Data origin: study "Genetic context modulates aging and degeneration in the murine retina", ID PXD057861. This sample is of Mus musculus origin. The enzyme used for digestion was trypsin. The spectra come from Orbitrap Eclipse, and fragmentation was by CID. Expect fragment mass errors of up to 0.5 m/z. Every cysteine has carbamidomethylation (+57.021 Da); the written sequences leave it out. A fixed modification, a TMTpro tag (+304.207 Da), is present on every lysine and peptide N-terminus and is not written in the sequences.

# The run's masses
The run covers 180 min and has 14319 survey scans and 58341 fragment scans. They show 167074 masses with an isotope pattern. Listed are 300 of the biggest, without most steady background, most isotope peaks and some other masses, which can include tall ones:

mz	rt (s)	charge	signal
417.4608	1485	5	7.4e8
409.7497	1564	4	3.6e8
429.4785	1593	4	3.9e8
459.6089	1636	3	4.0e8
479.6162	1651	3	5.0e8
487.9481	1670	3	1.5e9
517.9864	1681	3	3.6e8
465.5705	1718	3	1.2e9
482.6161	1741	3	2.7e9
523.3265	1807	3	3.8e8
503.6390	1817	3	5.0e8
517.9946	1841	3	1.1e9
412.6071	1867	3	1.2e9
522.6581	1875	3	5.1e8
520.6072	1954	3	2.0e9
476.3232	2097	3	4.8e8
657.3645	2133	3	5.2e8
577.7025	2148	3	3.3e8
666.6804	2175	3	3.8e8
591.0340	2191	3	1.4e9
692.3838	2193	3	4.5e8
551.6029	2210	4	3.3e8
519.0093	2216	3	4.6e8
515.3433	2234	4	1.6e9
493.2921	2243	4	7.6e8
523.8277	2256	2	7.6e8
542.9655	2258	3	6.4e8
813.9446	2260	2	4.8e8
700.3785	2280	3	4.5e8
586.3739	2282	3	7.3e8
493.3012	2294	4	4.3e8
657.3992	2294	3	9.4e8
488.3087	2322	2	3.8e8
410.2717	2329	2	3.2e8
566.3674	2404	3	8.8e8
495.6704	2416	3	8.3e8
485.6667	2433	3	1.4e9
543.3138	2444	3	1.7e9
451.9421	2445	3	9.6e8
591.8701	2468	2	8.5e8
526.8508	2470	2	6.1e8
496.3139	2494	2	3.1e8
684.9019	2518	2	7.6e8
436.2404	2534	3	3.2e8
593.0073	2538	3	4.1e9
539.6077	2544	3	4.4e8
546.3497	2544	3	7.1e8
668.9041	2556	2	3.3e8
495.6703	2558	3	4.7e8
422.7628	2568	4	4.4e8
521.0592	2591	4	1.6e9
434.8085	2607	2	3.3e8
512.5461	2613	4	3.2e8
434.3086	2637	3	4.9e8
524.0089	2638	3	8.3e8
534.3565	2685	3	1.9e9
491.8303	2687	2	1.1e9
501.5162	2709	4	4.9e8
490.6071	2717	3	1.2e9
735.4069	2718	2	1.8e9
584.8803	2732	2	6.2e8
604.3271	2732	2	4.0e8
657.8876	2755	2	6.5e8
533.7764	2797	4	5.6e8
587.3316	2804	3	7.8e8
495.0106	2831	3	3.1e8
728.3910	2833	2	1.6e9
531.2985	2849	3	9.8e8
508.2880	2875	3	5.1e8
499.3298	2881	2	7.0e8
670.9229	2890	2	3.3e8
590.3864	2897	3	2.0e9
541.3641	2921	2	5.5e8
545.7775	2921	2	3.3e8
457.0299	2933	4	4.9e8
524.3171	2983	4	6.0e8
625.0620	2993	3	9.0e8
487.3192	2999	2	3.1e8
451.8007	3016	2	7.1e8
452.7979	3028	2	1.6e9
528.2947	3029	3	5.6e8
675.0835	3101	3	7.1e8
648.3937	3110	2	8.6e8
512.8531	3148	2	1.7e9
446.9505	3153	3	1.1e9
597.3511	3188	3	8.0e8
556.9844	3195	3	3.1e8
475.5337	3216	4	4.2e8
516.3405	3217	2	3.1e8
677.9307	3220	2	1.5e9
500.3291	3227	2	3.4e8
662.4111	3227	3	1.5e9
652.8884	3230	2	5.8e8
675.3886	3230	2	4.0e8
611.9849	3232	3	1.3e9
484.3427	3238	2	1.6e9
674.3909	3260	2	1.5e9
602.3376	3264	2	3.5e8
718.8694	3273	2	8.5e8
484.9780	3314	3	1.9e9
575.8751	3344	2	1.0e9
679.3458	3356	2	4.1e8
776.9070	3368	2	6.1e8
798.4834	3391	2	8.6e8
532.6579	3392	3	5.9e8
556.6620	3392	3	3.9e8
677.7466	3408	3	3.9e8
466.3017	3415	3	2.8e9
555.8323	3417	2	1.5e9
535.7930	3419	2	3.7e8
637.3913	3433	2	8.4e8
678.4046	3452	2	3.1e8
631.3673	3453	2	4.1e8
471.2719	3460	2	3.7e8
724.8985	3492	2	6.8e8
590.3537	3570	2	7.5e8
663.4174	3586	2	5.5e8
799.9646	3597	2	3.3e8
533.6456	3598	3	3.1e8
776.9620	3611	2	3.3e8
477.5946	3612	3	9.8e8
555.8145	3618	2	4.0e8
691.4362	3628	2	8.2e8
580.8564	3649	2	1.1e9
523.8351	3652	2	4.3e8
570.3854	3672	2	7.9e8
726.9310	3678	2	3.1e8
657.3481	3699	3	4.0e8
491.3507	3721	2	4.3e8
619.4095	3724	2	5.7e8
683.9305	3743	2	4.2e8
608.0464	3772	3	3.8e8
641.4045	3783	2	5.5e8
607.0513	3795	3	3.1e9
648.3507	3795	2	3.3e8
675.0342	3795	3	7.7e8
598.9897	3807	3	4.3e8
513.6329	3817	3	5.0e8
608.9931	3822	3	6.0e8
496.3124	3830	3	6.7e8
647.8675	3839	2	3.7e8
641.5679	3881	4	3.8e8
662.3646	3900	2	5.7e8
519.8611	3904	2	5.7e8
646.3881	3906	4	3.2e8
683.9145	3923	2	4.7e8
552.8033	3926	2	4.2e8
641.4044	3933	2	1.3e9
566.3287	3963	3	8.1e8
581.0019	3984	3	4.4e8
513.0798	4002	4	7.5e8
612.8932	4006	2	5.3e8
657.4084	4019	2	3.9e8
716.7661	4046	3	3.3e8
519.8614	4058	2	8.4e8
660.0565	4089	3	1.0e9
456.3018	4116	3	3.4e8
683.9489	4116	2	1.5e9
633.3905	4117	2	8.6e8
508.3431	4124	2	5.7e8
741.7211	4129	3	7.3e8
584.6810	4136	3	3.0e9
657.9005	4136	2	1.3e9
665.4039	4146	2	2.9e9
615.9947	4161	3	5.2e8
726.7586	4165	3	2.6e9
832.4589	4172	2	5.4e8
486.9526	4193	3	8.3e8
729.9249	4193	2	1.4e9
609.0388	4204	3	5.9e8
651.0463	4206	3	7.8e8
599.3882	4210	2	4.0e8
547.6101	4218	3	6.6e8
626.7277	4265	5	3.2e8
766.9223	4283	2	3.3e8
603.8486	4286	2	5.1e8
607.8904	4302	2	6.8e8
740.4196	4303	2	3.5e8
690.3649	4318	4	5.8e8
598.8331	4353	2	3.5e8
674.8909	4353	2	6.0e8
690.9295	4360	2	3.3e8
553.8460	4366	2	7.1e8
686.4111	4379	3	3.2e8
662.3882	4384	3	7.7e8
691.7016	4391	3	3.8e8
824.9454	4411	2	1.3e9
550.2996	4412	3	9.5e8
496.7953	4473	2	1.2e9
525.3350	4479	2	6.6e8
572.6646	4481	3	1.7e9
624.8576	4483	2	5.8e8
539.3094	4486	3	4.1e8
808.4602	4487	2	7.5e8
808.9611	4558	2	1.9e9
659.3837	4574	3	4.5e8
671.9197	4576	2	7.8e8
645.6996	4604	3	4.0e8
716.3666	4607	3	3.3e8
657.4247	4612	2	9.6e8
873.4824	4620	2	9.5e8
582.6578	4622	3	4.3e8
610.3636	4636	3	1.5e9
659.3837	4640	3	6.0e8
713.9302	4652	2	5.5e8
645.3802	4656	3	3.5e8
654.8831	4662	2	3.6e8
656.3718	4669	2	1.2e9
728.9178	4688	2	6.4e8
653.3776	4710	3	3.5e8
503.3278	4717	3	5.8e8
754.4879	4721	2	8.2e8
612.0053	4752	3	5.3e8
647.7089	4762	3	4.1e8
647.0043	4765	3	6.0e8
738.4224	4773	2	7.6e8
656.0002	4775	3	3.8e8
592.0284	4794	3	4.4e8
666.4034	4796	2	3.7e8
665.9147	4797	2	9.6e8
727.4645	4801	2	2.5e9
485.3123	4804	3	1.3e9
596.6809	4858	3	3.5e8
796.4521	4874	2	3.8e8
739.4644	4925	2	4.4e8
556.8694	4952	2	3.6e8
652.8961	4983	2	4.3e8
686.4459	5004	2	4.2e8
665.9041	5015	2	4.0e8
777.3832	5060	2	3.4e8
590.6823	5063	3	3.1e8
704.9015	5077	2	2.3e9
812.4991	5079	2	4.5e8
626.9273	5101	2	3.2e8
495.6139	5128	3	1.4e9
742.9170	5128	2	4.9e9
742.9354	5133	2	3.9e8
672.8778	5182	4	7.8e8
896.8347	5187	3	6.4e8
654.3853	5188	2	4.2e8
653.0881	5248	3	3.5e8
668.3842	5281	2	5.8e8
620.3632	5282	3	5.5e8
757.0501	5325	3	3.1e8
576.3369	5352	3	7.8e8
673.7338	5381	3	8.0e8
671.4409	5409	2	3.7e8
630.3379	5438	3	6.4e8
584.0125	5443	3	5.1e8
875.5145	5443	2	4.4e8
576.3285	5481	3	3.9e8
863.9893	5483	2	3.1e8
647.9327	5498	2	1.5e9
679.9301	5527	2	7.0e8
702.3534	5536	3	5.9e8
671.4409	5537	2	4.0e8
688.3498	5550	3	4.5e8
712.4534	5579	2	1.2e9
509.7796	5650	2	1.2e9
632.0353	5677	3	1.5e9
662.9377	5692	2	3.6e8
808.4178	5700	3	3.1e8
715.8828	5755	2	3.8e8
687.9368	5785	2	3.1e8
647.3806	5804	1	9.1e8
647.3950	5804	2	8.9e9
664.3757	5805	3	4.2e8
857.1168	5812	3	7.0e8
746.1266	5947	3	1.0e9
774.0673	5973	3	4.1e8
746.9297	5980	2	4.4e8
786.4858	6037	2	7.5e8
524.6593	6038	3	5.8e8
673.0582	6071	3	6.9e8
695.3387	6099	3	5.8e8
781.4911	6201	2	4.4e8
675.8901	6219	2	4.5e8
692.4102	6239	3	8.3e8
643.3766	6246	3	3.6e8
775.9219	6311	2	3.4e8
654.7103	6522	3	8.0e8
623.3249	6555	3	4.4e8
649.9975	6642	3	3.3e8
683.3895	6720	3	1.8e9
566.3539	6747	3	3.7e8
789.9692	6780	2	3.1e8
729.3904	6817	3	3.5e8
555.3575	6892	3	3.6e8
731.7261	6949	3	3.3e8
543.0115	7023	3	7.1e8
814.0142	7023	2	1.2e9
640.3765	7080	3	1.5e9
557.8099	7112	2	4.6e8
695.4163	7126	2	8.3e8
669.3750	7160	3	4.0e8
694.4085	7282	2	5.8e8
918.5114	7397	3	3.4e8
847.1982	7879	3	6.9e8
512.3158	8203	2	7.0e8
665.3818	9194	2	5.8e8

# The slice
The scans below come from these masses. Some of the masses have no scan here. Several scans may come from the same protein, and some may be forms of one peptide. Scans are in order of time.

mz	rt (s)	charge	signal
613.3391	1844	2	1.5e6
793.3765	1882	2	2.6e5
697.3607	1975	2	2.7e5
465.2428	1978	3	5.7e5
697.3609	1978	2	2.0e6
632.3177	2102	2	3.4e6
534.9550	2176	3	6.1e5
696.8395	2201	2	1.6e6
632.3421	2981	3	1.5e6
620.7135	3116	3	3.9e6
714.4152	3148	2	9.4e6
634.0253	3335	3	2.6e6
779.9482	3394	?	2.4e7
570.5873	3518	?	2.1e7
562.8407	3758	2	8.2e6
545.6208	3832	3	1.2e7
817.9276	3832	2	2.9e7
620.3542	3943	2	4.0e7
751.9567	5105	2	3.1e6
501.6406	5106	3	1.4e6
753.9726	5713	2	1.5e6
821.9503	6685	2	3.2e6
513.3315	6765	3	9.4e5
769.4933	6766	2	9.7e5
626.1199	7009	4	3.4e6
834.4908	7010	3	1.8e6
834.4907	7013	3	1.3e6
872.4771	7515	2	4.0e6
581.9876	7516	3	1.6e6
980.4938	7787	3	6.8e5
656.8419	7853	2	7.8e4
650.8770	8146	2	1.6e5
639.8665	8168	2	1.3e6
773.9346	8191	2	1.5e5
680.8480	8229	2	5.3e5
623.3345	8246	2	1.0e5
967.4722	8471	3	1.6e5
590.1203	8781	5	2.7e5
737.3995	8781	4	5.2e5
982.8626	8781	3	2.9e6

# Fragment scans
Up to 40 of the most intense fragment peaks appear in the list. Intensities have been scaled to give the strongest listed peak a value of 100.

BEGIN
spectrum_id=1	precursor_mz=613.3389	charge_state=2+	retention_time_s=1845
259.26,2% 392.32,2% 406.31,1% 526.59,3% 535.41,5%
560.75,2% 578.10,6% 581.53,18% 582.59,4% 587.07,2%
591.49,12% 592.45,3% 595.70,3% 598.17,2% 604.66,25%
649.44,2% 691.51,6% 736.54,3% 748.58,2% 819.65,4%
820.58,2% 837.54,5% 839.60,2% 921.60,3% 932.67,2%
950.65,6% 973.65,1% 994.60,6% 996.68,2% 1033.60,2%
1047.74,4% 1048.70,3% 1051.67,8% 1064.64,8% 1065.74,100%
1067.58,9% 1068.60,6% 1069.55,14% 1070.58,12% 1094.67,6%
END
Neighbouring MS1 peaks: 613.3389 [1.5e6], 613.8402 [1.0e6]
Proposed sequence: TENSTLTR (0.99)
Protein: Kinectin (Ktn1, Q61595)
Peak annotations:
y2-NH3+: 259.26
b1+: 406.31
b2+: 535.41
p-H2O++: 604.66
b3+: 649.44
y6+: 691.51
b4+: 736.54
b5-H2O+: 819.65
b5+: 837.54
b6-H2O+: 932.67
b6+: 950.65
b7-H2O+: 1033.60
b7+: 1051.67

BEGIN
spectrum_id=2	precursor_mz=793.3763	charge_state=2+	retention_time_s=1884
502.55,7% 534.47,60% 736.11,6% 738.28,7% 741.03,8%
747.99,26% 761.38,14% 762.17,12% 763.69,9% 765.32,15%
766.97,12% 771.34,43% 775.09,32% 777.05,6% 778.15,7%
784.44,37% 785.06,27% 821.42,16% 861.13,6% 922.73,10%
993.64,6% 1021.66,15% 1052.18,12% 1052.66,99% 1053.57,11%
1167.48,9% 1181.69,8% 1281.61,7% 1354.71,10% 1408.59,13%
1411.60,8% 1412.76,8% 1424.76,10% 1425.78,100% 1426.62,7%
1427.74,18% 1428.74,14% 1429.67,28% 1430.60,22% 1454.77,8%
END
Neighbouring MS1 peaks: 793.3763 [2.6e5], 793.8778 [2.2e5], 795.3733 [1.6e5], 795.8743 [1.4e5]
Proposed sequence: NDGTETVCTER (0.99)
Protein: General transcription factor 3C polypeptide 5 (Gtf3c5, Q8R2T8)
Peak annotations:
b2+: 534.47
y6+: 765.32
p-H2O++: 784.44
b5+: 821.42
b6+: 922.73
a7+: 993.64
b7+: 1021.66
y9+: 1052.66
y9+ iso1: 1053.57
y10+: 1167.48
b8+: 1181.69
b10+: 1411.60
b10+ iso1: 1412.76

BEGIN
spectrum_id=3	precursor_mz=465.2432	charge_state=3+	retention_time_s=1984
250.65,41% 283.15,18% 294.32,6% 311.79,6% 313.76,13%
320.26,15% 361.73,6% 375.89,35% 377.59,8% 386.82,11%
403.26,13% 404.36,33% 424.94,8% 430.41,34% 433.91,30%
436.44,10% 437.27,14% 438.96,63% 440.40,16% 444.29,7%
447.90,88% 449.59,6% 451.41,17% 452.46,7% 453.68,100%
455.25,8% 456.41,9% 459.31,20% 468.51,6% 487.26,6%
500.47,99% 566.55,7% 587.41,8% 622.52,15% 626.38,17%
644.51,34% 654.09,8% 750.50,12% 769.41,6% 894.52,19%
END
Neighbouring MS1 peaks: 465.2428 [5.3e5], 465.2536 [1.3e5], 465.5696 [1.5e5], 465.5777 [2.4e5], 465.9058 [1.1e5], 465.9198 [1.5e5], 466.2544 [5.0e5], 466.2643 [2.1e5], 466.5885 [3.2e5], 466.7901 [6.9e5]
Proposed sequence: YPGQGSPGGNR (0.99)
Protein: Major prion protein (Prnp, P04925)
Peak annotations:
y5++: 250.65
y6++: 294.32
y7-H2O++: 313.76
b4++: 375.89
y8++: 386.82
y4+: 403.26
b5++: 404.36
b6-H2O++: 438.96
a1+: 440.40
b6++: 447.90
p-H2O+++: 459.31
b1+: 468.51
y5+: 500.47
y6+: 587.41
b3+: 622.52
y7-H2O+: 626.38
y7+: 644.51
b4+: 750.50
b6+: 894.52

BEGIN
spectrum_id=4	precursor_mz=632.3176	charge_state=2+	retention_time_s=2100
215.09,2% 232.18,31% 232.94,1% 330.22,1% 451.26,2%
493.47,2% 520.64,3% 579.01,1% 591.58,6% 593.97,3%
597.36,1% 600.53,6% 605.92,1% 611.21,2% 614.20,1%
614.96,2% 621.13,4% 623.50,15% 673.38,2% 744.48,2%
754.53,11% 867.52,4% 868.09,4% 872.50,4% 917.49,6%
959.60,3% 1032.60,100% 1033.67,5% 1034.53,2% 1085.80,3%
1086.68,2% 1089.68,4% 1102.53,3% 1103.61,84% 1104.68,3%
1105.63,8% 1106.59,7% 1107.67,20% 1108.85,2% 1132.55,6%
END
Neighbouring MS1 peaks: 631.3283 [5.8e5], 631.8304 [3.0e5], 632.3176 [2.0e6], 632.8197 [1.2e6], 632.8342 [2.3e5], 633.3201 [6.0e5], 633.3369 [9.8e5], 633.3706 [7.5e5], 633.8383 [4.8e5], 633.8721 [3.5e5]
Proposed sequence: SQAYYDGR (0.99)
Protein: Major prion protein (Prnp, P04925)
Peak annotations:
y2+: 232.18
b2+: 520.64
b3+: 591.58
p-H2O++: 623.50
y6+: 744.48
b4+: 754.53
y7+: 872.50
b5+: 917.49
b6+: 1032.60
b6+ iso1: 1033.67
b7+: 1089.68

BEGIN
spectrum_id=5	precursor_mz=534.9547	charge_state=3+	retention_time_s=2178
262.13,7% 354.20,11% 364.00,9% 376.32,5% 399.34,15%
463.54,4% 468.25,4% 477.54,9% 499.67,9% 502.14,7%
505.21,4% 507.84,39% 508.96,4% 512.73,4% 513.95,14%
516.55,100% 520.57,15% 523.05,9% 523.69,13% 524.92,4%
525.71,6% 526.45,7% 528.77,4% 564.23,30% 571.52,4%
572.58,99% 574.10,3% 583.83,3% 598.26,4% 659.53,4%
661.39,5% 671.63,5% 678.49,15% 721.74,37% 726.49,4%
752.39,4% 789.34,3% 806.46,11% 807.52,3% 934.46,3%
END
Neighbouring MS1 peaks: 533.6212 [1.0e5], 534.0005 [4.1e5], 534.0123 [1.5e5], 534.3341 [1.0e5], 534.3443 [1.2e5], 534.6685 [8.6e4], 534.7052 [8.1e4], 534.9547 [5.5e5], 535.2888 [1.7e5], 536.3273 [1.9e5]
Proposed sequence: APVPGAQNSSQSR (0.99)
Protein: Stomatin-like protein 2, mitochondrial (Stoml2, Q99JB2)
Peak annotations:
y2+: 262.13
b5++: 364.00
b1+: 376.32
b6++: 399.34
b7++: 463.54
y4+: 477.54
y10++: 516.55
b8++: 520.57
y5+ or b9++: 564.23
b3+: 572.58
y6-NH3+: 661.39
b11++: 671.63
y6+: 678.49
b5+: 726.49
y7+: 806.46
y7+ iso1: 807.52
y9+: 934.46

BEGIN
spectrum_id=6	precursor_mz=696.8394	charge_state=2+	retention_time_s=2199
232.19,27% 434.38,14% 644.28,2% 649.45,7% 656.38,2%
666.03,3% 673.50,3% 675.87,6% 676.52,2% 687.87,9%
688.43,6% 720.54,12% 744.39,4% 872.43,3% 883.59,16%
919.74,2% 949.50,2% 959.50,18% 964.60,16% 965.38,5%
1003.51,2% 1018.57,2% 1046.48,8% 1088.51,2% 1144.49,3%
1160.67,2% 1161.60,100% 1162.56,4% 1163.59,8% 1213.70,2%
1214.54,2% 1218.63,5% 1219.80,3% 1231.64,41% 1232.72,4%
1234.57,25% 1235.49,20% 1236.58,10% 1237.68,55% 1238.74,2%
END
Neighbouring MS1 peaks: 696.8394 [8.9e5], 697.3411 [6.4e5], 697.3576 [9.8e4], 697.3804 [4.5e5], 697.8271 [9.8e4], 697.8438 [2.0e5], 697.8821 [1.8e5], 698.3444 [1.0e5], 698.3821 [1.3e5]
Compared with scan 4, the neutral mass is about 129.04 Da heavier. The peaks in common include scan 4's y2+, y6+ and y7+. Shifted by that mass: scan 4's b2+ to 649.45 (b3+ here), b3+ to 720.54 (b4+ here), b4+ to 883.59 (b5+ here), b5+ to 1046.48 (b6+ here), b6+ to 1161.60 (b7+ here).
Proposed sequence: ESQAYYDGR (0.99)
Protein: Major prion protein (Prnp, P04925)
Peak annotations:
y2+: 232.19
b1+: 434.38
b3+: 649.45
y5-NH3+: 656.38
y5+: 673.50
p-H2O++: 687.87
b4+: 720.54
y6+: 744.39
y7+: 872.43
b5+: 883.59
y8+: 959.50
b6+: 1046.48
b7-NH3+: 1144.49
b7+: 1161.60
b7+ iso1: 1162.56
b8+: 1218.63
b8+ iso1: 1219.80

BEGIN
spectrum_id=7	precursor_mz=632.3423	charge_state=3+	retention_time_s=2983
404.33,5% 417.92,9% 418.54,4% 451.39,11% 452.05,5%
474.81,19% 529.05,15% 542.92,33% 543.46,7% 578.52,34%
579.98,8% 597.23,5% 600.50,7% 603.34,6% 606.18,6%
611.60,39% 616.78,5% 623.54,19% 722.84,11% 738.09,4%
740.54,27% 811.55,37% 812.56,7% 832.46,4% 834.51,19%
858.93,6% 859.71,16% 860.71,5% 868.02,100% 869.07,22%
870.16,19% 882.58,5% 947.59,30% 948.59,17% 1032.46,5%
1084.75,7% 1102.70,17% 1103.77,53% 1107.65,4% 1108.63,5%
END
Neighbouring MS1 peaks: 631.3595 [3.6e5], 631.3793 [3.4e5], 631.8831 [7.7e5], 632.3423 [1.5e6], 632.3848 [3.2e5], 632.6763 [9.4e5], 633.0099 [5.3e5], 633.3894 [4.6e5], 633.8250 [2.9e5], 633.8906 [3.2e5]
Proposed sequence: LCQQIHAECK (0.99)
Protein: ATP-dependent RNA helicase DDX42 (Ddx42, Q810A7)
Peak annotations:
b4++: 417.92
b1+: 418.54
y1+: 451.39
y5++: 474.81
b6++: 542.92
b7++ or b2+: 578.52
y2+: 611.60
b9++: 722.84
y3+: 740.54
y4+: 811.55
y4+ iso1: 812.56
b4+: 834.51
b5+: 947.59
b6+: 1084.75

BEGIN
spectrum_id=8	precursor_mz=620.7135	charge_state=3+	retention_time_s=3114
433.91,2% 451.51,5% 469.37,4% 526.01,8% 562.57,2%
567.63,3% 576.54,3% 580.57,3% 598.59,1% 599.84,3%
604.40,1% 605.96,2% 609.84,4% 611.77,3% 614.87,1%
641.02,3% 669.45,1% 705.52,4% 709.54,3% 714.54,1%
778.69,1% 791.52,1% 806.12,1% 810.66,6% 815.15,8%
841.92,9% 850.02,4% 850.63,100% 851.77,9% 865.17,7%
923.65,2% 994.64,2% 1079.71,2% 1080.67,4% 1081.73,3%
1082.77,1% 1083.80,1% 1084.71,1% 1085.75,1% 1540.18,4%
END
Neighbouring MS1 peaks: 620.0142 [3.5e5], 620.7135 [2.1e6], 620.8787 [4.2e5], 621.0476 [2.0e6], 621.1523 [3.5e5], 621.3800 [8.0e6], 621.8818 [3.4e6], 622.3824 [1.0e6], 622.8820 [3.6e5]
Proposed sequence: KEALTEEK (0.99)
Protein: Ubiquitin-like modifier-activating enzyme 1 (Uba1, Q02053)
Peak annotations:
y1+: 451.51
b3++: 469.37
b4++: 526.01
b5-H2O++: 567.63
b5++: 576.54
y2+: 580.57
b6++: 641.02
b7++: 705.52
y3+: 709.54
y4+: 810.66
y5+: 923.65

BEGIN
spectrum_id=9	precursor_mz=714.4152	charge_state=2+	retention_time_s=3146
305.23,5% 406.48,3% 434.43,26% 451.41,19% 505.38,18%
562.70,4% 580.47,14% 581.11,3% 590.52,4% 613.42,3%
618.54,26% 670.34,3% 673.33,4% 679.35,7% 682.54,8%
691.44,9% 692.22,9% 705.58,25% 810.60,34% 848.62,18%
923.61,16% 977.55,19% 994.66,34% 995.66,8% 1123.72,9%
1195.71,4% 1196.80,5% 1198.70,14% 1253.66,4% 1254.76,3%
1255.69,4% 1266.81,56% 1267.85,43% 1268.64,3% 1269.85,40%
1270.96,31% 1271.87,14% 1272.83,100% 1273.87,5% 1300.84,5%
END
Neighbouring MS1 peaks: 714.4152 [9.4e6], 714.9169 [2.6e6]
Against scan 8, the neutral mass is about 432.30 Da lighter. Shared peaks include scan 8's y1+, y2+, y4+ and y5+.
Proposed sequence: EALTEEK (0.95)
Protein: Ubiquitin-like modifier-activating enzyme 1 (Uba1, Q02053)
Peak annotations:
a1+: 406.48
b1+ or y1-NH3+: 434.43
y1+: 451.41
b2+: 505.38
y2+: 580.47
a3+: 590.52
b3+: 618.54
y3-H2O+: 691.44
p-H2O++: 705.58
y4+: 810.60
b5+: 848.62
y5+: 923.61
b6+: 977.55
y6+: 994.66
y6+ iso1: 995.66

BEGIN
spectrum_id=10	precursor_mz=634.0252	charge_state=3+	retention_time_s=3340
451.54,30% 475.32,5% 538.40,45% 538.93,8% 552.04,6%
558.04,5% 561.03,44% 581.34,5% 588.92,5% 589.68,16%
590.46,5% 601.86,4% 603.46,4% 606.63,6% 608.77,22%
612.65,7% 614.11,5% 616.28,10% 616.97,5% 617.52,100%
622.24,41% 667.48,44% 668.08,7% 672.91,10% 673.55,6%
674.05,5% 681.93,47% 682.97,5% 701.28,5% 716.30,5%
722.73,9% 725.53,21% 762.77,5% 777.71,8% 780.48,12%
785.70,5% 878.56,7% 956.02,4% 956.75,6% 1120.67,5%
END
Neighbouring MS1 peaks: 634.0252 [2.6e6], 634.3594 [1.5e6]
Proposed sequence: AVSNTTNQLESK (0.99)
Protein: Kinectin (Ktn1, Q61595)
Peak annotations:
y1+: 451.54
b2+: 475.32
y2+: 538.40
b8++: 561.03
b9-H2O++ or b9-NH3++: 608.77
b9++: 617.52
y3+: 667.48
b10-H2O++: 672.91
b10++: 681.93
b11++: 725.53
y4+: 780.48
b6+: 878.56
b8+: 1120.67

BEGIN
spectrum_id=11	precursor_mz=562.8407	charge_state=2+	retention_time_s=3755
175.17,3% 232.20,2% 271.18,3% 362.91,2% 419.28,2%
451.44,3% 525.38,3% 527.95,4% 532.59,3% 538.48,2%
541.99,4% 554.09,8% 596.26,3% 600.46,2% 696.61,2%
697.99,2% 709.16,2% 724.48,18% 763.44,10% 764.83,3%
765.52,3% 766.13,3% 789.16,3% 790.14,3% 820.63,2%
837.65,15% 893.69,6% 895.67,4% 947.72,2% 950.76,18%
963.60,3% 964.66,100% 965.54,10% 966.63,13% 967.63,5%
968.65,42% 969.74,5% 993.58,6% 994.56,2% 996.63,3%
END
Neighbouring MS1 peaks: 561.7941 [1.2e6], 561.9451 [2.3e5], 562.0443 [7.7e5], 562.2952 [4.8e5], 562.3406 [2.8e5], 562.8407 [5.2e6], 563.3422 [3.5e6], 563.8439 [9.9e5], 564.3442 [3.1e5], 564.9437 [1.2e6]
Proposed sequence: GYAQILR (0.99)
Protein: Aconitate hydratase, mitochondrial (Aco2, Q99KI0)
Peak annotations:
y1+: 175.17
y2-NH3+: 271.18
b2+: 525.38
p-H2O++: 554.09
b3+: 596.26
y5+: 600.46
b4+: 724.48
y6+: 763.44
b5-NH3+: 820.63
b5+: 837.65
b6+: 950.76

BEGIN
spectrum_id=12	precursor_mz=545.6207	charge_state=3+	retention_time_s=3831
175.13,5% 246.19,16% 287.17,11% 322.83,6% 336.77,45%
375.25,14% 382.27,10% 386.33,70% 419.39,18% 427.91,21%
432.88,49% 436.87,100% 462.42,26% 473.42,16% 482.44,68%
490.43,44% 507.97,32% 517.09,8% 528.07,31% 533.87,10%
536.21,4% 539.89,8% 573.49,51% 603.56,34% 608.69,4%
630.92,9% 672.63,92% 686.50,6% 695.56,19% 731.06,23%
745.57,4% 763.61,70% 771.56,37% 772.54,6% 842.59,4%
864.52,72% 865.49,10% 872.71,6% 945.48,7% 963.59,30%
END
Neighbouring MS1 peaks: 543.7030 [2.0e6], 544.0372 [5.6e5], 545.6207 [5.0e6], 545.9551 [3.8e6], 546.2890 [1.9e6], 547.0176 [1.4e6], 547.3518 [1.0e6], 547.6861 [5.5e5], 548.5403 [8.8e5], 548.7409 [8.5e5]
Proposed sequence: NPGVVTCLDEAR (0.99)
Protein: Ubiquitin-like modifier-activating enzyme 1 (Uba1, Q02053)
Peak annotations:
y1+: 175.13
y2+: 246.19
y3+: 375.25
y6++: 382.27
b1+: 419.39
b6-H2O++: 427.91
y7++: 432.88
b6++: 436.87
y4-NH3+ or y8-H2O++: 473.42
y8++: 482.44
y4+: 490.43
b7-H2O++: 507.97
b7++: 517.09
p-H2O+++: 539.89
b3+ or b8++: 573.49
y5+: 603.56
b9++: 630.92
b4+: 672.63
b10-H2O++: 686.50
b10++: 695.56
b11++: 731.06
y6-H2O+: 745.57
y6+: 763.61
b5+: 771.56
b5+ iso1: 772.54
y7+: 864.52
y7+ iso1: 865.49
b6+: 872.71
y8-H2O+: 945.48
y8+: 963.59

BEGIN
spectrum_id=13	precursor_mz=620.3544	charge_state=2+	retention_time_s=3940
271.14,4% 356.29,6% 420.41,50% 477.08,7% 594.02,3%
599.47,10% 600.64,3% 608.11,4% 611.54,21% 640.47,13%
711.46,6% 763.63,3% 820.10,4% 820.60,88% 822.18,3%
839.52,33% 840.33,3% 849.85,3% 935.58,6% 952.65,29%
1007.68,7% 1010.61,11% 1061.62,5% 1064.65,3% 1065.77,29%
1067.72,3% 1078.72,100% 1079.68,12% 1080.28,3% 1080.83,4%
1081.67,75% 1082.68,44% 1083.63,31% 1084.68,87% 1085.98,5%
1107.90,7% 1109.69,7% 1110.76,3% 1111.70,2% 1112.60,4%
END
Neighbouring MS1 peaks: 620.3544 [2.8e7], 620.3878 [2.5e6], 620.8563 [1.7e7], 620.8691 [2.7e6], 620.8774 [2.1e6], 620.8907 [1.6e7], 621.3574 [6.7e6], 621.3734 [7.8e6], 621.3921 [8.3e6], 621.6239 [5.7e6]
Compared with scan 11, this peptide measures about 115.03 Da heavier. The peaks in common include scan 11's y6+. Shifted by that mass: scan 11's b2+ to 640.47 (b3+ here), b3+ to 711.46 (b4+ here), b4+ to 839.52 (b5+ here), b5+ to 952.65 (b6+ here), b6+ to 1065.77 (b7+ here).
Proposed sequence: DGYAQILR (0.99)
Protein: Aconitate hydratase, mitochondrial (Aco2, Q99KI0)
Peak annotations:
b1+: 420.41
p-H2O++: 611.54
b3+: 640.47
b4+: 711.46
y6+: 763.63
y7+: 820.60
b5+: 839.52
b5+ iso1: 840.33
b6-NH3+: 935.58
b6+: 952.65
b7+: 1065.77

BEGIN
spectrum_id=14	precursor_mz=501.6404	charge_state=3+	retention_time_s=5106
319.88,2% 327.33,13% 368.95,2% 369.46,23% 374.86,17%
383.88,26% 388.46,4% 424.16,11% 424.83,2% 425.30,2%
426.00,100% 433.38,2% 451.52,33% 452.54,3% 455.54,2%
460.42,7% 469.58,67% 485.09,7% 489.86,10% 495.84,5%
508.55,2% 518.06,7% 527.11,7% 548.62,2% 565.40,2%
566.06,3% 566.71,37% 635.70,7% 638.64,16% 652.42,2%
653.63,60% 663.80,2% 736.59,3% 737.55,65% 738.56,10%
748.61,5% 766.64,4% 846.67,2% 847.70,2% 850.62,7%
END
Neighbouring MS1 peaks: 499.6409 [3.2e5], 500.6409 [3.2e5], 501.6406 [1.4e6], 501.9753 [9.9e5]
Proposed sequence: VYAVLSDK (0.99)
Protein: DnaJ homolog subfamily C member 9 (Dnajc9, Q91WN1)
Peak annotations:
y3++: 327.33
b4++: 369.46
y4-H2O++: 374.86
y4++: 383.88
b5++: 426.00
y1+: 451.52
y1+ iso1: 452.54
b7-H2O++: 518.06
b7++: 527.11
y2+: 566.71
b3+: 638.64
y3+: 653.63
b4+: 737.55
b4+ iso1: 738.56
y4-H2O+: 748.61
y4+: 766.64
b5+: 850.62

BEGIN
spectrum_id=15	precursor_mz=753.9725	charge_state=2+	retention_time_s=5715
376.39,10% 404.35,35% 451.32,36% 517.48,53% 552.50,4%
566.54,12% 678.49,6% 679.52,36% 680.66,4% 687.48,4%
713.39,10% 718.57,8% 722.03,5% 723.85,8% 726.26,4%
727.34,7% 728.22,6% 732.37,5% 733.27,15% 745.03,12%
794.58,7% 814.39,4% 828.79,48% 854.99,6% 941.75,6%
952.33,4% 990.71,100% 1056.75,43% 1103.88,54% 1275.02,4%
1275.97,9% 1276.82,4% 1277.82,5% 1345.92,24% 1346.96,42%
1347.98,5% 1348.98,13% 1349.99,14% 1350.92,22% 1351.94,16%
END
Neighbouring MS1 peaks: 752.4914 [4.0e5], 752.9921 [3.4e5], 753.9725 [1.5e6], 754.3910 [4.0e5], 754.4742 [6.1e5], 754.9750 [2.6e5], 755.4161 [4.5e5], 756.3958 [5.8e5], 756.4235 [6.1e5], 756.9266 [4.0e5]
Proposed sequence: VLPVDLDK (0.99)
Protein: Oxygen-regulated protein 1 (Rp1, P56716)
Peak annotations:
a1+: 376.39
b1+: 404.35
y1+: 451.32
b2+: 517.48
y7++: 552.50
y2+: 566.54
y3+: 679.52
y3+ iso1: 680.66
p-H2O++: 745.03
y4+: 794.58
b5+: 828.79
b6+: 941.75
y6+: 990.71
b7+: 1056.75
y7+: 1103.88

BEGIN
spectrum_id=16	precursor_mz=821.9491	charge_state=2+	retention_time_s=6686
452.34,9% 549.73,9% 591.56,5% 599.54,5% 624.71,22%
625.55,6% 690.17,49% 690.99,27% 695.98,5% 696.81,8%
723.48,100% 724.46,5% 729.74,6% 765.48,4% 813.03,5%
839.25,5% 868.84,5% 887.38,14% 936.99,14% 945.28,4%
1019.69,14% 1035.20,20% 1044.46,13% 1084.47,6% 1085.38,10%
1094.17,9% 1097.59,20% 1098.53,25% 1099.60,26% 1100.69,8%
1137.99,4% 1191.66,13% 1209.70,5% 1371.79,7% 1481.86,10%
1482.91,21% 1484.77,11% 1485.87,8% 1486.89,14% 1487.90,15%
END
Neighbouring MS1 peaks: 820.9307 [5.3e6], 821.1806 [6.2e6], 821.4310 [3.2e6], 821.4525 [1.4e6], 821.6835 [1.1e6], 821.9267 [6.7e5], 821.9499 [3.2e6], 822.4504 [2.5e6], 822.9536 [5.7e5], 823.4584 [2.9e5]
Proposed sequence: FFGFSEPLAAPR (0.60); else anything else (0.40)
Protein: Ubiquitin-like modifier-activating enzyme 1 (Uba1, Q02053), if the peptide is right
Peak annotations:
b1+: 452.34
b2+: 599.54
y6+: 624.71
y6+ iso1: 625.55
p-H2O++: 813.03
b6+: 1019.69
y10+: 1044.46
b7-H2O+: 1098.53
y11+: 1191.66
b10+: 1371.79

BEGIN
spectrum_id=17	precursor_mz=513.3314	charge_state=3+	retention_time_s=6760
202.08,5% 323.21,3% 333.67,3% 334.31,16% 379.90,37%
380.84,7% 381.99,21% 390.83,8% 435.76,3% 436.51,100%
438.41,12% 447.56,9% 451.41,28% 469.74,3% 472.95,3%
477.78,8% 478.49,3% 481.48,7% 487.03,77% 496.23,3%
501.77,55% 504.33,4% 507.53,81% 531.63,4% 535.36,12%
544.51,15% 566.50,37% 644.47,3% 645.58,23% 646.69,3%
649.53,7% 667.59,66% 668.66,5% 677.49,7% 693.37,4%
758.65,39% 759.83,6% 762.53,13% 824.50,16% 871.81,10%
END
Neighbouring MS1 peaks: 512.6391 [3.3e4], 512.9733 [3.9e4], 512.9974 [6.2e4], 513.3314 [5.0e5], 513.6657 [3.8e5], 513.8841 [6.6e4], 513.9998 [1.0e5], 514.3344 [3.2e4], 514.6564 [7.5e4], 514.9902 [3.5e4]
Proposed sequence: IINLLTDK (0.99)
Protein: Lipopolysaccharide-responsive and beige-like anchor protein (Lrba, Q9ESE1)
Peak annotations:
y3++: 334.31
b4++: 379.90
y4-H2O++: 381.99
y4++: 390.83
b5++: 436.51
y5-H2O++: 438.41
y5++: 447.56
y1+: 451.41
b6++: 487.03
y6++: 504.33
p-H2O+++: 507.53
b2+: 531.63
b7++: 544.51
y2+: 566.50
b3+: 645.58
b3+ iso1: 646.69
y3-H2O+: 649.53
y3+: 667.59
y3+ iso1: 668.66
b4+: 758.65
b4+ iso1: 759.83
b5+: 871.81

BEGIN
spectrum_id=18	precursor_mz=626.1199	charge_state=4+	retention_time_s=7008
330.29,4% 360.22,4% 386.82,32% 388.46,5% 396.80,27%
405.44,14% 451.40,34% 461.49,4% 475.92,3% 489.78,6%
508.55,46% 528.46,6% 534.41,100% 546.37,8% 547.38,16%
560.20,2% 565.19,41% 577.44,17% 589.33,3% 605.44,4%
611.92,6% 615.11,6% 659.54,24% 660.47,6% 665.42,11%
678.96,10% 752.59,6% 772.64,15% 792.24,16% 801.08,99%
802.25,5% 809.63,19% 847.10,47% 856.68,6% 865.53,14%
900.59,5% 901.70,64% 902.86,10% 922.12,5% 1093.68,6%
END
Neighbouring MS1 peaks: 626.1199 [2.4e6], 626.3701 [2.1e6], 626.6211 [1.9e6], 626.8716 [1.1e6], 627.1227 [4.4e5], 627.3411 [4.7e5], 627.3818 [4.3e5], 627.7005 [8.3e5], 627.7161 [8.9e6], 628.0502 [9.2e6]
Proposed sequence: LQLLEPFDKWDGK (0.99)
Protein: Aconitate hydratase, mitochondrial (Aco2, Q99KI0)
Peak annotations:
b4++: 386.82
y4++: 405.44
y1+: 451.40
y2+: 508.55
b2-H2O+: 528.46
y8+++: 534.41
b2+: 546.37
y9+++: 577.44
y3-H2O+: 605.44
y10+++: 615.11
b3+: 659.54
b3+ iso1: 660.47
y6++: 678.96
y7++: 752.59
b4+: 772.64
y8-H2O++: 792.24
y8++: 801.08
y4+: 809.63
b9++: 847.10
y9-H2O++: 856.68
y9++: 865.53
b5+: 901.70
b5+ iso1: 902.86
y10++: 922.12

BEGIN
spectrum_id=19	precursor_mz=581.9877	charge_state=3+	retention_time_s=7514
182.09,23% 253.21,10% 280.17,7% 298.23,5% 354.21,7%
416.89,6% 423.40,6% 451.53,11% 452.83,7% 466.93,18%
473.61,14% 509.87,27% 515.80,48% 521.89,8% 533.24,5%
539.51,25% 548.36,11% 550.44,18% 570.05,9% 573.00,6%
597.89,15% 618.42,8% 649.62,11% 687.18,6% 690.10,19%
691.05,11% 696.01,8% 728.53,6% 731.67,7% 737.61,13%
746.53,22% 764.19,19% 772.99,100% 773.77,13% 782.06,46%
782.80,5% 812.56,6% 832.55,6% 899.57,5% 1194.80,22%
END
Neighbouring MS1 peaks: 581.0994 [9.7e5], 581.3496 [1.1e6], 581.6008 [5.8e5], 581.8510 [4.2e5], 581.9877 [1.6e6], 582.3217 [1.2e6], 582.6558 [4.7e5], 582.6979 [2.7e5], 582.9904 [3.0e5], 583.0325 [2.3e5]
Proposed sequence: LAELNSYVPVTAY (0.99)
Protein: Ubiquitin-like modifier-activating enzyme 1 (Uba1, Q02053)
Peak annotations:
y1+: 182.09
y2+: 253.21
y3+: 354.21
b5++: 423.40
b6++: 466.93
b7-H2O++: 539.51
b7++: 548.36
y5+: 550.44
b8++: 597.89
b3+: 618.42
y6+: 649.62
b10-H2O++: 687.18
b10++: 696.01
b4+: 731.67
b11-H2O++: 737.61
b11++: 746.53
b12-H2O++: 772.99
b12++: 782.06
y7+: 812.56
y8+: 899.57
b8+: 1194.80

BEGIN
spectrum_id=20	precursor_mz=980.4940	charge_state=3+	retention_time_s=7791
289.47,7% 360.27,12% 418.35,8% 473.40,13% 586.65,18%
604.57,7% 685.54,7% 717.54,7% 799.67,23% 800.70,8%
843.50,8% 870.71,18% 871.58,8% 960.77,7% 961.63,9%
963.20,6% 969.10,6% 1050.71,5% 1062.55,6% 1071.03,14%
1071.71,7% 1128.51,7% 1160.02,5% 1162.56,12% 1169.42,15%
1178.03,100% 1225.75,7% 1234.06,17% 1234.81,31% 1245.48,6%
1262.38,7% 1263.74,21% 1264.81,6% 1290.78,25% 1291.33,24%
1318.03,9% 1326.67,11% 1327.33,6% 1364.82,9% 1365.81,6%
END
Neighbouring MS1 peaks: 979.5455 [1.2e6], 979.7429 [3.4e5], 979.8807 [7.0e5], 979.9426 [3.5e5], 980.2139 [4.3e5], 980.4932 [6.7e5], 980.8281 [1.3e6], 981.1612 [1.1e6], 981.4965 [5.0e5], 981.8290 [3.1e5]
Proposed sequence: LWLGDCDVTNSGCSSLANVLLANR (0.99)
Protein: Ribonuclease inhibitor (Rnh1, Q91VI7)
Peak annotations:
y2+: 289.47
y3+: 360.27
b1+: 418.35
y4+: 473.40
y5+: 586.65
b2+: 604.57
y6+: 685.54
b3+: 717.54
y7+: 799.67
y7+ iso1: 800.70
y8+: 870.71
b17++ or y10+: 1071.03
b18++: 1128.51
b19++: 1178.03
b20++: 1234.06
b8+: 1263.74
b8+ iso1: 1264.81
b21++: 1290.78
b9+: 1364.82
b9+ iso1: 1365.81

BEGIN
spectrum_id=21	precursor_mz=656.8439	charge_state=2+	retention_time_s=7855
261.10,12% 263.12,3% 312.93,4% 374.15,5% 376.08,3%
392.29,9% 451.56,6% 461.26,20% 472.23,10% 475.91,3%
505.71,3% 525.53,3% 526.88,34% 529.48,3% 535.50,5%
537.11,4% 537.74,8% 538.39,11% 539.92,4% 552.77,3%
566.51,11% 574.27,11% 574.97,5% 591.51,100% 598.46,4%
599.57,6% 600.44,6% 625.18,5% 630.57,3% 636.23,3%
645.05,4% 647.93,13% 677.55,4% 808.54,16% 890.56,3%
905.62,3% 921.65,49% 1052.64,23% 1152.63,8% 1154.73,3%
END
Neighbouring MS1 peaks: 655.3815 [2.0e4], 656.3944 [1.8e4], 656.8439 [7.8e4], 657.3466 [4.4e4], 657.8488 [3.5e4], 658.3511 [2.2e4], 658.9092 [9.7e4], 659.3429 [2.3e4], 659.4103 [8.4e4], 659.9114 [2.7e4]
Proposed sequence: AVSDMIMEL (0.99)
Protein: Structural maintenance of chromosomes protein 3 (Smc3, Q9CW03)
Peak annotations:
y2+: 261.10
y3+: 392.29
p-H2O++: 647.93
b4+: 677.55
b5+: 808.54
b6+: 921.65
b7+: 1052.64

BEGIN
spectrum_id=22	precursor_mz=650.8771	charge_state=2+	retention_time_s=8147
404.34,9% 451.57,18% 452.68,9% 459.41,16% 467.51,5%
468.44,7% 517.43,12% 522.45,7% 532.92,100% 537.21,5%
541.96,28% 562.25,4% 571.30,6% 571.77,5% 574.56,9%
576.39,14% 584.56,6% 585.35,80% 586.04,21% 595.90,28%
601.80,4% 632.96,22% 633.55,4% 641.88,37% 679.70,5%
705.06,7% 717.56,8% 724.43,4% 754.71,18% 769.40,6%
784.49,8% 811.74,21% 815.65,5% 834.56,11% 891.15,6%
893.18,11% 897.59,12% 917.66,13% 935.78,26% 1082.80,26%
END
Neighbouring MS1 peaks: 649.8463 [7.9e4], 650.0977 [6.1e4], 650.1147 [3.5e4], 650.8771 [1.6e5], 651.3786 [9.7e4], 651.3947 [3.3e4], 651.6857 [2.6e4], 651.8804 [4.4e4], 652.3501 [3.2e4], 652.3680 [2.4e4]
Proposed sequence: VLGPYTFSI (0.99)
Protein: Ubiquitin-like modifier-activating enzyme 1 (Uba1, Q02053) (or a close relative)
Peak annotations:
b1+: 404.34
b2+: 517.43
b3+: 574.56
p-H2O++: 641.88
y7+: 784.49
b5+: 834.56
y8+: 897.59
b6-H2O+: 917.66
b6+: 935.78
b7+: 1082.80

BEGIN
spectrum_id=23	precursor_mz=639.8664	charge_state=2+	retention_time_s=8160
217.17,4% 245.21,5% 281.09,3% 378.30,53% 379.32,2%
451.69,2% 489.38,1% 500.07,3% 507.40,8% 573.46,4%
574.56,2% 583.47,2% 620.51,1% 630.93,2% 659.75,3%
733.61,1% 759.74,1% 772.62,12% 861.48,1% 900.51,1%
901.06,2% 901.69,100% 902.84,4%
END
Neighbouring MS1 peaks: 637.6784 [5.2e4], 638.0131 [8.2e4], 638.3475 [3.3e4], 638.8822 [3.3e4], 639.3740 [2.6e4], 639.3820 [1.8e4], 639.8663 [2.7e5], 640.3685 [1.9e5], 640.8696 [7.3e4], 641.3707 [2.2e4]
Relative to scan 18, the neutral mass is about 1222.73 Da lighter. Shared peaks include scan 18's b3+, b4+ and b5+.
Proposed sequence: LQLLEPFD (0.99)
Protein: Aconitate hydratase, mitochondrial (Aco2, Q99KI0)
Peak annotations:
y2+: 281.09
y3+: 378.30
y3+ iso1: 379.32
y4+: 507.40
b3+: 659.75
b4+: 772.62
b5+: 901.69
b5+ iso1: 902.84

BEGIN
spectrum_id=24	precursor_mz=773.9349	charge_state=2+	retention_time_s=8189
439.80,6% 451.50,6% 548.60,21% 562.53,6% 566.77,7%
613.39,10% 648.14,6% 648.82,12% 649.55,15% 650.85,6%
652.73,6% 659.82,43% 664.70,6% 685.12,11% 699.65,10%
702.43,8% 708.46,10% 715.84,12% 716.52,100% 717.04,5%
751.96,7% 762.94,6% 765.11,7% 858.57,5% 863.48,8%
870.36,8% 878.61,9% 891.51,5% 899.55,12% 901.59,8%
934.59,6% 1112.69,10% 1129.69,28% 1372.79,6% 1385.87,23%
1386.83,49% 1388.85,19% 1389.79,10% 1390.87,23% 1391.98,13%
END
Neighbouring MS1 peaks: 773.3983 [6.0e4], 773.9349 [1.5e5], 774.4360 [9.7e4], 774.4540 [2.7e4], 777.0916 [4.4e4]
Proposed sequence: ITEMVYAIFR (0.90)
Protein: Lipopolysaccharide-responsive and beige-like anchor protein (Lrba, Q9ESE1)
Peak annotations:
p-H2O++: 765.11
b5+: 878.61
y7+: 899.55
b7+: 1112.69
y9+: 1129.69
b9+: 1372.79

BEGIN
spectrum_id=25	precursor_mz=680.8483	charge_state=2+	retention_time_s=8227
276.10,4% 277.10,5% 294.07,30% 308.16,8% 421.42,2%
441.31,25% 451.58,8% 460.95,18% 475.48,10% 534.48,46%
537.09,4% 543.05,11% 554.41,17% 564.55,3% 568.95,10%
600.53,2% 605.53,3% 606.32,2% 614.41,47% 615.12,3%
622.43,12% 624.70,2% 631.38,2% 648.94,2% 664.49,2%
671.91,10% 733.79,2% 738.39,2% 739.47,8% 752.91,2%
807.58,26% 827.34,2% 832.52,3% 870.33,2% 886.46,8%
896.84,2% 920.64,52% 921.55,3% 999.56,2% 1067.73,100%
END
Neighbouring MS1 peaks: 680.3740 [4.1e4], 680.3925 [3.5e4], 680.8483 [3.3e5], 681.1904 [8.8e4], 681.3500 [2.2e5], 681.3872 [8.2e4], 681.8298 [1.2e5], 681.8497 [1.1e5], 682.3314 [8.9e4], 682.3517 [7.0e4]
Proposed sequence: GLFGQLFCD (0.99)
Protein: Ubiquitin-like modifier-activating enzyme 1 (Uba1, Q02053)
Peak annotations:
y2-H2O+: 276.10
y2-NH3+: 277.10
y2+: 294.07
y3+: 441.31
b2+: 475.48
y4+: 554.41
b3+: 622.43
p-H2O++: 671.91
y6+: 739.47
b5+: 807.58
y7+: 886.46
b6+: 920.64
b6+ iso1: 921.55
y8+: 999.56
b7+: 1067.73

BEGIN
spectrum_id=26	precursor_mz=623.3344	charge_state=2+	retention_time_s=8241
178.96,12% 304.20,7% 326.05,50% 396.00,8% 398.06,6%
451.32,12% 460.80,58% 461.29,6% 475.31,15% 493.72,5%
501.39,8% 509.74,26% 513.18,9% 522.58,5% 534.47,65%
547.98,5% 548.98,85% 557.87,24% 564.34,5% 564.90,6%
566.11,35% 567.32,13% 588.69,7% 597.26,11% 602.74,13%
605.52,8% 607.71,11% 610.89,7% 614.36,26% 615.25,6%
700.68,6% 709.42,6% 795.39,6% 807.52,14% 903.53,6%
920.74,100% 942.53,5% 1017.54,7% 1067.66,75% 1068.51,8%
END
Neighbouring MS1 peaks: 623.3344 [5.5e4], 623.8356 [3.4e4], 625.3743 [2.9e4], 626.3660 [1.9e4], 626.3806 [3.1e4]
Relative to scan 25, the neutral mass is about 115.03 Da lighter. Shared peaks include scan 25's b2+, b5+, b6+ and b7+. Moved by the same mass: that scan's y2+ to 178.96 (y1+ here), y3+ to 326.05 (y2+ here).
Proposed sequence: GLFGQLFC (0.99)
Protein: Ubiquitin-like modifier-activating enzyme 1 (Uba1, Q02053)
Peak annotations:
y1+: 178.96
y2+: 326.05
b2+: 475.31
y4+: 567.32
p-H2O++: 614.36
b5+: 807.52
b6-NH3+: 903.53
b6+: 920.74
b7+: 1067.66
b7+ iso1: 1068.51

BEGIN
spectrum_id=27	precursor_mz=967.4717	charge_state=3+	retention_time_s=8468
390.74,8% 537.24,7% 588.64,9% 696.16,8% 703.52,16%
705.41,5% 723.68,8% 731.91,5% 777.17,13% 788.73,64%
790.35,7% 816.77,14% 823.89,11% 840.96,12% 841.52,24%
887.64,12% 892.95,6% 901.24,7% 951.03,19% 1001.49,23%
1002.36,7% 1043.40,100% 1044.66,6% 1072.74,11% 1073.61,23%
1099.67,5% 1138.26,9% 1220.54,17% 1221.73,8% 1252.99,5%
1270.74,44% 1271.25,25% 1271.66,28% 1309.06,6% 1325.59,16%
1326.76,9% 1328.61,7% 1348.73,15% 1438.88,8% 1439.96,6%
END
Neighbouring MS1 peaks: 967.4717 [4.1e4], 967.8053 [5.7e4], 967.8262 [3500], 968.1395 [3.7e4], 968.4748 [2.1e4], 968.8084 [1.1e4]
Proposed sequence: IYDDDFFQNLD(-18.01)GVANALDNIDAR (0.85); else anything else (0.15)
Protein: Ubiquitin-like modifier-activating enzyme 1 (Uba1, Q02053)
Peak annotations:
y5+: 588.64
y6+: 703.52
y15++: 777.17
b10++: 788.73
y7+: 816.77
y16++: 840.96
y8+: 887.64
y9+: 1001.49
y9+ iso1: 1002.36
b16++: 1043.40
y10+: 1072.74
b6+: 1073.61
b17++: 1099.67
b7+: 1220.54
b7+ iso1: 1221.73
b20++: 1270.74
y13+: 1325.59
y13+ iso1: 1326.76
b21++: 1328.61
b8+: 1348.73
y14+: 1438.88
y14+ iso1: 1439.96

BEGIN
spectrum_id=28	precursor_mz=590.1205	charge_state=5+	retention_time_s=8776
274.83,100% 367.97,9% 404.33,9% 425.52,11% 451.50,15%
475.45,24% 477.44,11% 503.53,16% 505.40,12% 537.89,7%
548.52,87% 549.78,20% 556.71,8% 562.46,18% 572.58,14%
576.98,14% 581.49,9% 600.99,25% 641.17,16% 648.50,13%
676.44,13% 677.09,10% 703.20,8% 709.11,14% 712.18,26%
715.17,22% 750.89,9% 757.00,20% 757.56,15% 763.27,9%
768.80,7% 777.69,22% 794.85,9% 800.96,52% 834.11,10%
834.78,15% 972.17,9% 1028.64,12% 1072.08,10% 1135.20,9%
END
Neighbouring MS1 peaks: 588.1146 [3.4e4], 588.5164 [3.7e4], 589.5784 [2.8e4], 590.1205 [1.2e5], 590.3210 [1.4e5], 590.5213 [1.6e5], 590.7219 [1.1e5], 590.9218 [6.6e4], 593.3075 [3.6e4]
Proposed sequence: VAMQDATAQMAMLQFISSGLPK (0.90)
Protein: Aconitate hydratase, mitochondrial (Aco2, Q99KI0)
Peak annotations:
y2++: 274.83
b1+: 404.33
y1+: 451.50
b2+: 475.45
y7++: 503.53
y2+: 548.52
y8++: 576.98
y9++: 641.17
b11-H2O++: 703.20
b11++: 712.18
y11++: 763.27
b12-H2O++: 768.80
b12++: 777.69
b13++: 834.11

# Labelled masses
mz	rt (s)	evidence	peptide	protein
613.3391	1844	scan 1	TENSTLTR	Ktn1
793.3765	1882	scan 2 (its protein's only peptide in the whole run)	NDGTETVCTER	Gtf3c5 (rests on one peptide)
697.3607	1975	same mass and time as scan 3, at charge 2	YPGQGSPGGNR	Prnp
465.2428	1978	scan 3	YPGQGSPGGNR	Prnp
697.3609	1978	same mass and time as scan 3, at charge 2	YPGQGSPGGNR	Prnp
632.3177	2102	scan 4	SQAYYDGR	Prnp
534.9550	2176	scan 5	APVPGAQNSSQSR	Stoml2
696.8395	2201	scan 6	ESQAYYDGR	Prnp
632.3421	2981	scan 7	LCQQIHAECK	Ddx42
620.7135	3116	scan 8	KEALTEEK	Uba1
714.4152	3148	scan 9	EALTEEK	Uba1
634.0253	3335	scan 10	AVSNTTNQLESK	Ktn1
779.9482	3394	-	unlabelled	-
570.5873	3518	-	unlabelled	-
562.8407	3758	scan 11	GYAQILR	Aco2
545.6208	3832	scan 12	NPGVVTCLDEAR	Uba1
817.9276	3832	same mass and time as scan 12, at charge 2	NPGVVTCLDEAR	Uba1
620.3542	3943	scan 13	DGYAQILR	Aco2
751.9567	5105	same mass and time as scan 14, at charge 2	VYAVLSDK	Dnajc9
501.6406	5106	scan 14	VYAVLSDK	Dnajc9
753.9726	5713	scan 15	VLPVDLDK	Rp1
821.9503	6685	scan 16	FFGFSEPLAAPR (uncertain)	Uba1, if the peptide is right
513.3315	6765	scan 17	IINLLTDK	Lrba
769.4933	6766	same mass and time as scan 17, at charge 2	IINLLTDK	Lrba
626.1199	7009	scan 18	LQLLEPFDKWDGK	Aco2
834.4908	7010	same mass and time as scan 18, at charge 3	LQLLEPFDKWDGK	Aco2
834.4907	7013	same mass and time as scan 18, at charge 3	LQLLEPFDKWDGK	Aco2
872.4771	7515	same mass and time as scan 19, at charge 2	LAELNSYVPVTAY	Uba1
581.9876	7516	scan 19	LAELNSYVPVTAY	Uba1
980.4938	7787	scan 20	LWLGDCDVTNSGCSSLANVLLANR	Rnh1
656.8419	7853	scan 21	AVSDMIMEL	Smc3
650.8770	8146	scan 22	VLGPYTFSI	Uba1 (or a close relative)
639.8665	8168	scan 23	LQLLEPFD	Aco2
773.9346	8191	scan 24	ITEMVYAIFR	Lrba
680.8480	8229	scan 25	GLFGQLFCD	Uba1
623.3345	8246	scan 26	GLFGQLFC	Uba1
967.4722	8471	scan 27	IYDDDFFQNLD(-18.01)GVANALDNIDAR	Uba1
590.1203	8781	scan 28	VAMQDATAQMAMLQFISSGLPK	Aco2
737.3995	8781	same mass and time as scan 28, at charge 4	VAMQDATAQMAMLQFISSGLPK	Aco2
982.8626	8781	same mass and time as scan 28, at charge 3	VAMQDATAQMAMLQFISSGLPK	Aco2

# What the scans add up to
- Scans 1 and 10: 2 peptides of Kinectin (Ktn1, Q61595). These scans cover residues 435-446 and 773-780 of its 1327 residues.
- Scans 3, 4 and 6: 3 peptides of Major prion protein (Prnp, P04925). These scans cover residues 38-48 and 220-228 of its 254 residues.
- Scans 8, 9, 12, 19, 22, 25, 26 and 27: 8 peptides of Ubiquitin-like modifier-activating enzyme 1 (Uba1, Q02053). These scans cover residues 135-147, 193-201, 228-239, 269-277, 436-443 and 559-581 of its 1058 residues. 1 of the peptides could also come from a close relative. Scan 16 may belong here too.
- Scans 11, 13, 18, 23 and 28: 5 peptides of Aconitate hydratase, mitochondrial (Aco2, Q99KI0). These scans cover residues 96-117, 430-437 and 565-577 of its 780 residues.
- Scans 17 and 24: 2 peptides of Lipopolysaccharide-responsive and beige-like anchor protein (Lrba, Q9ESE1). These scans cover residues 886-895 and 1961-1968 of its 2856 residues.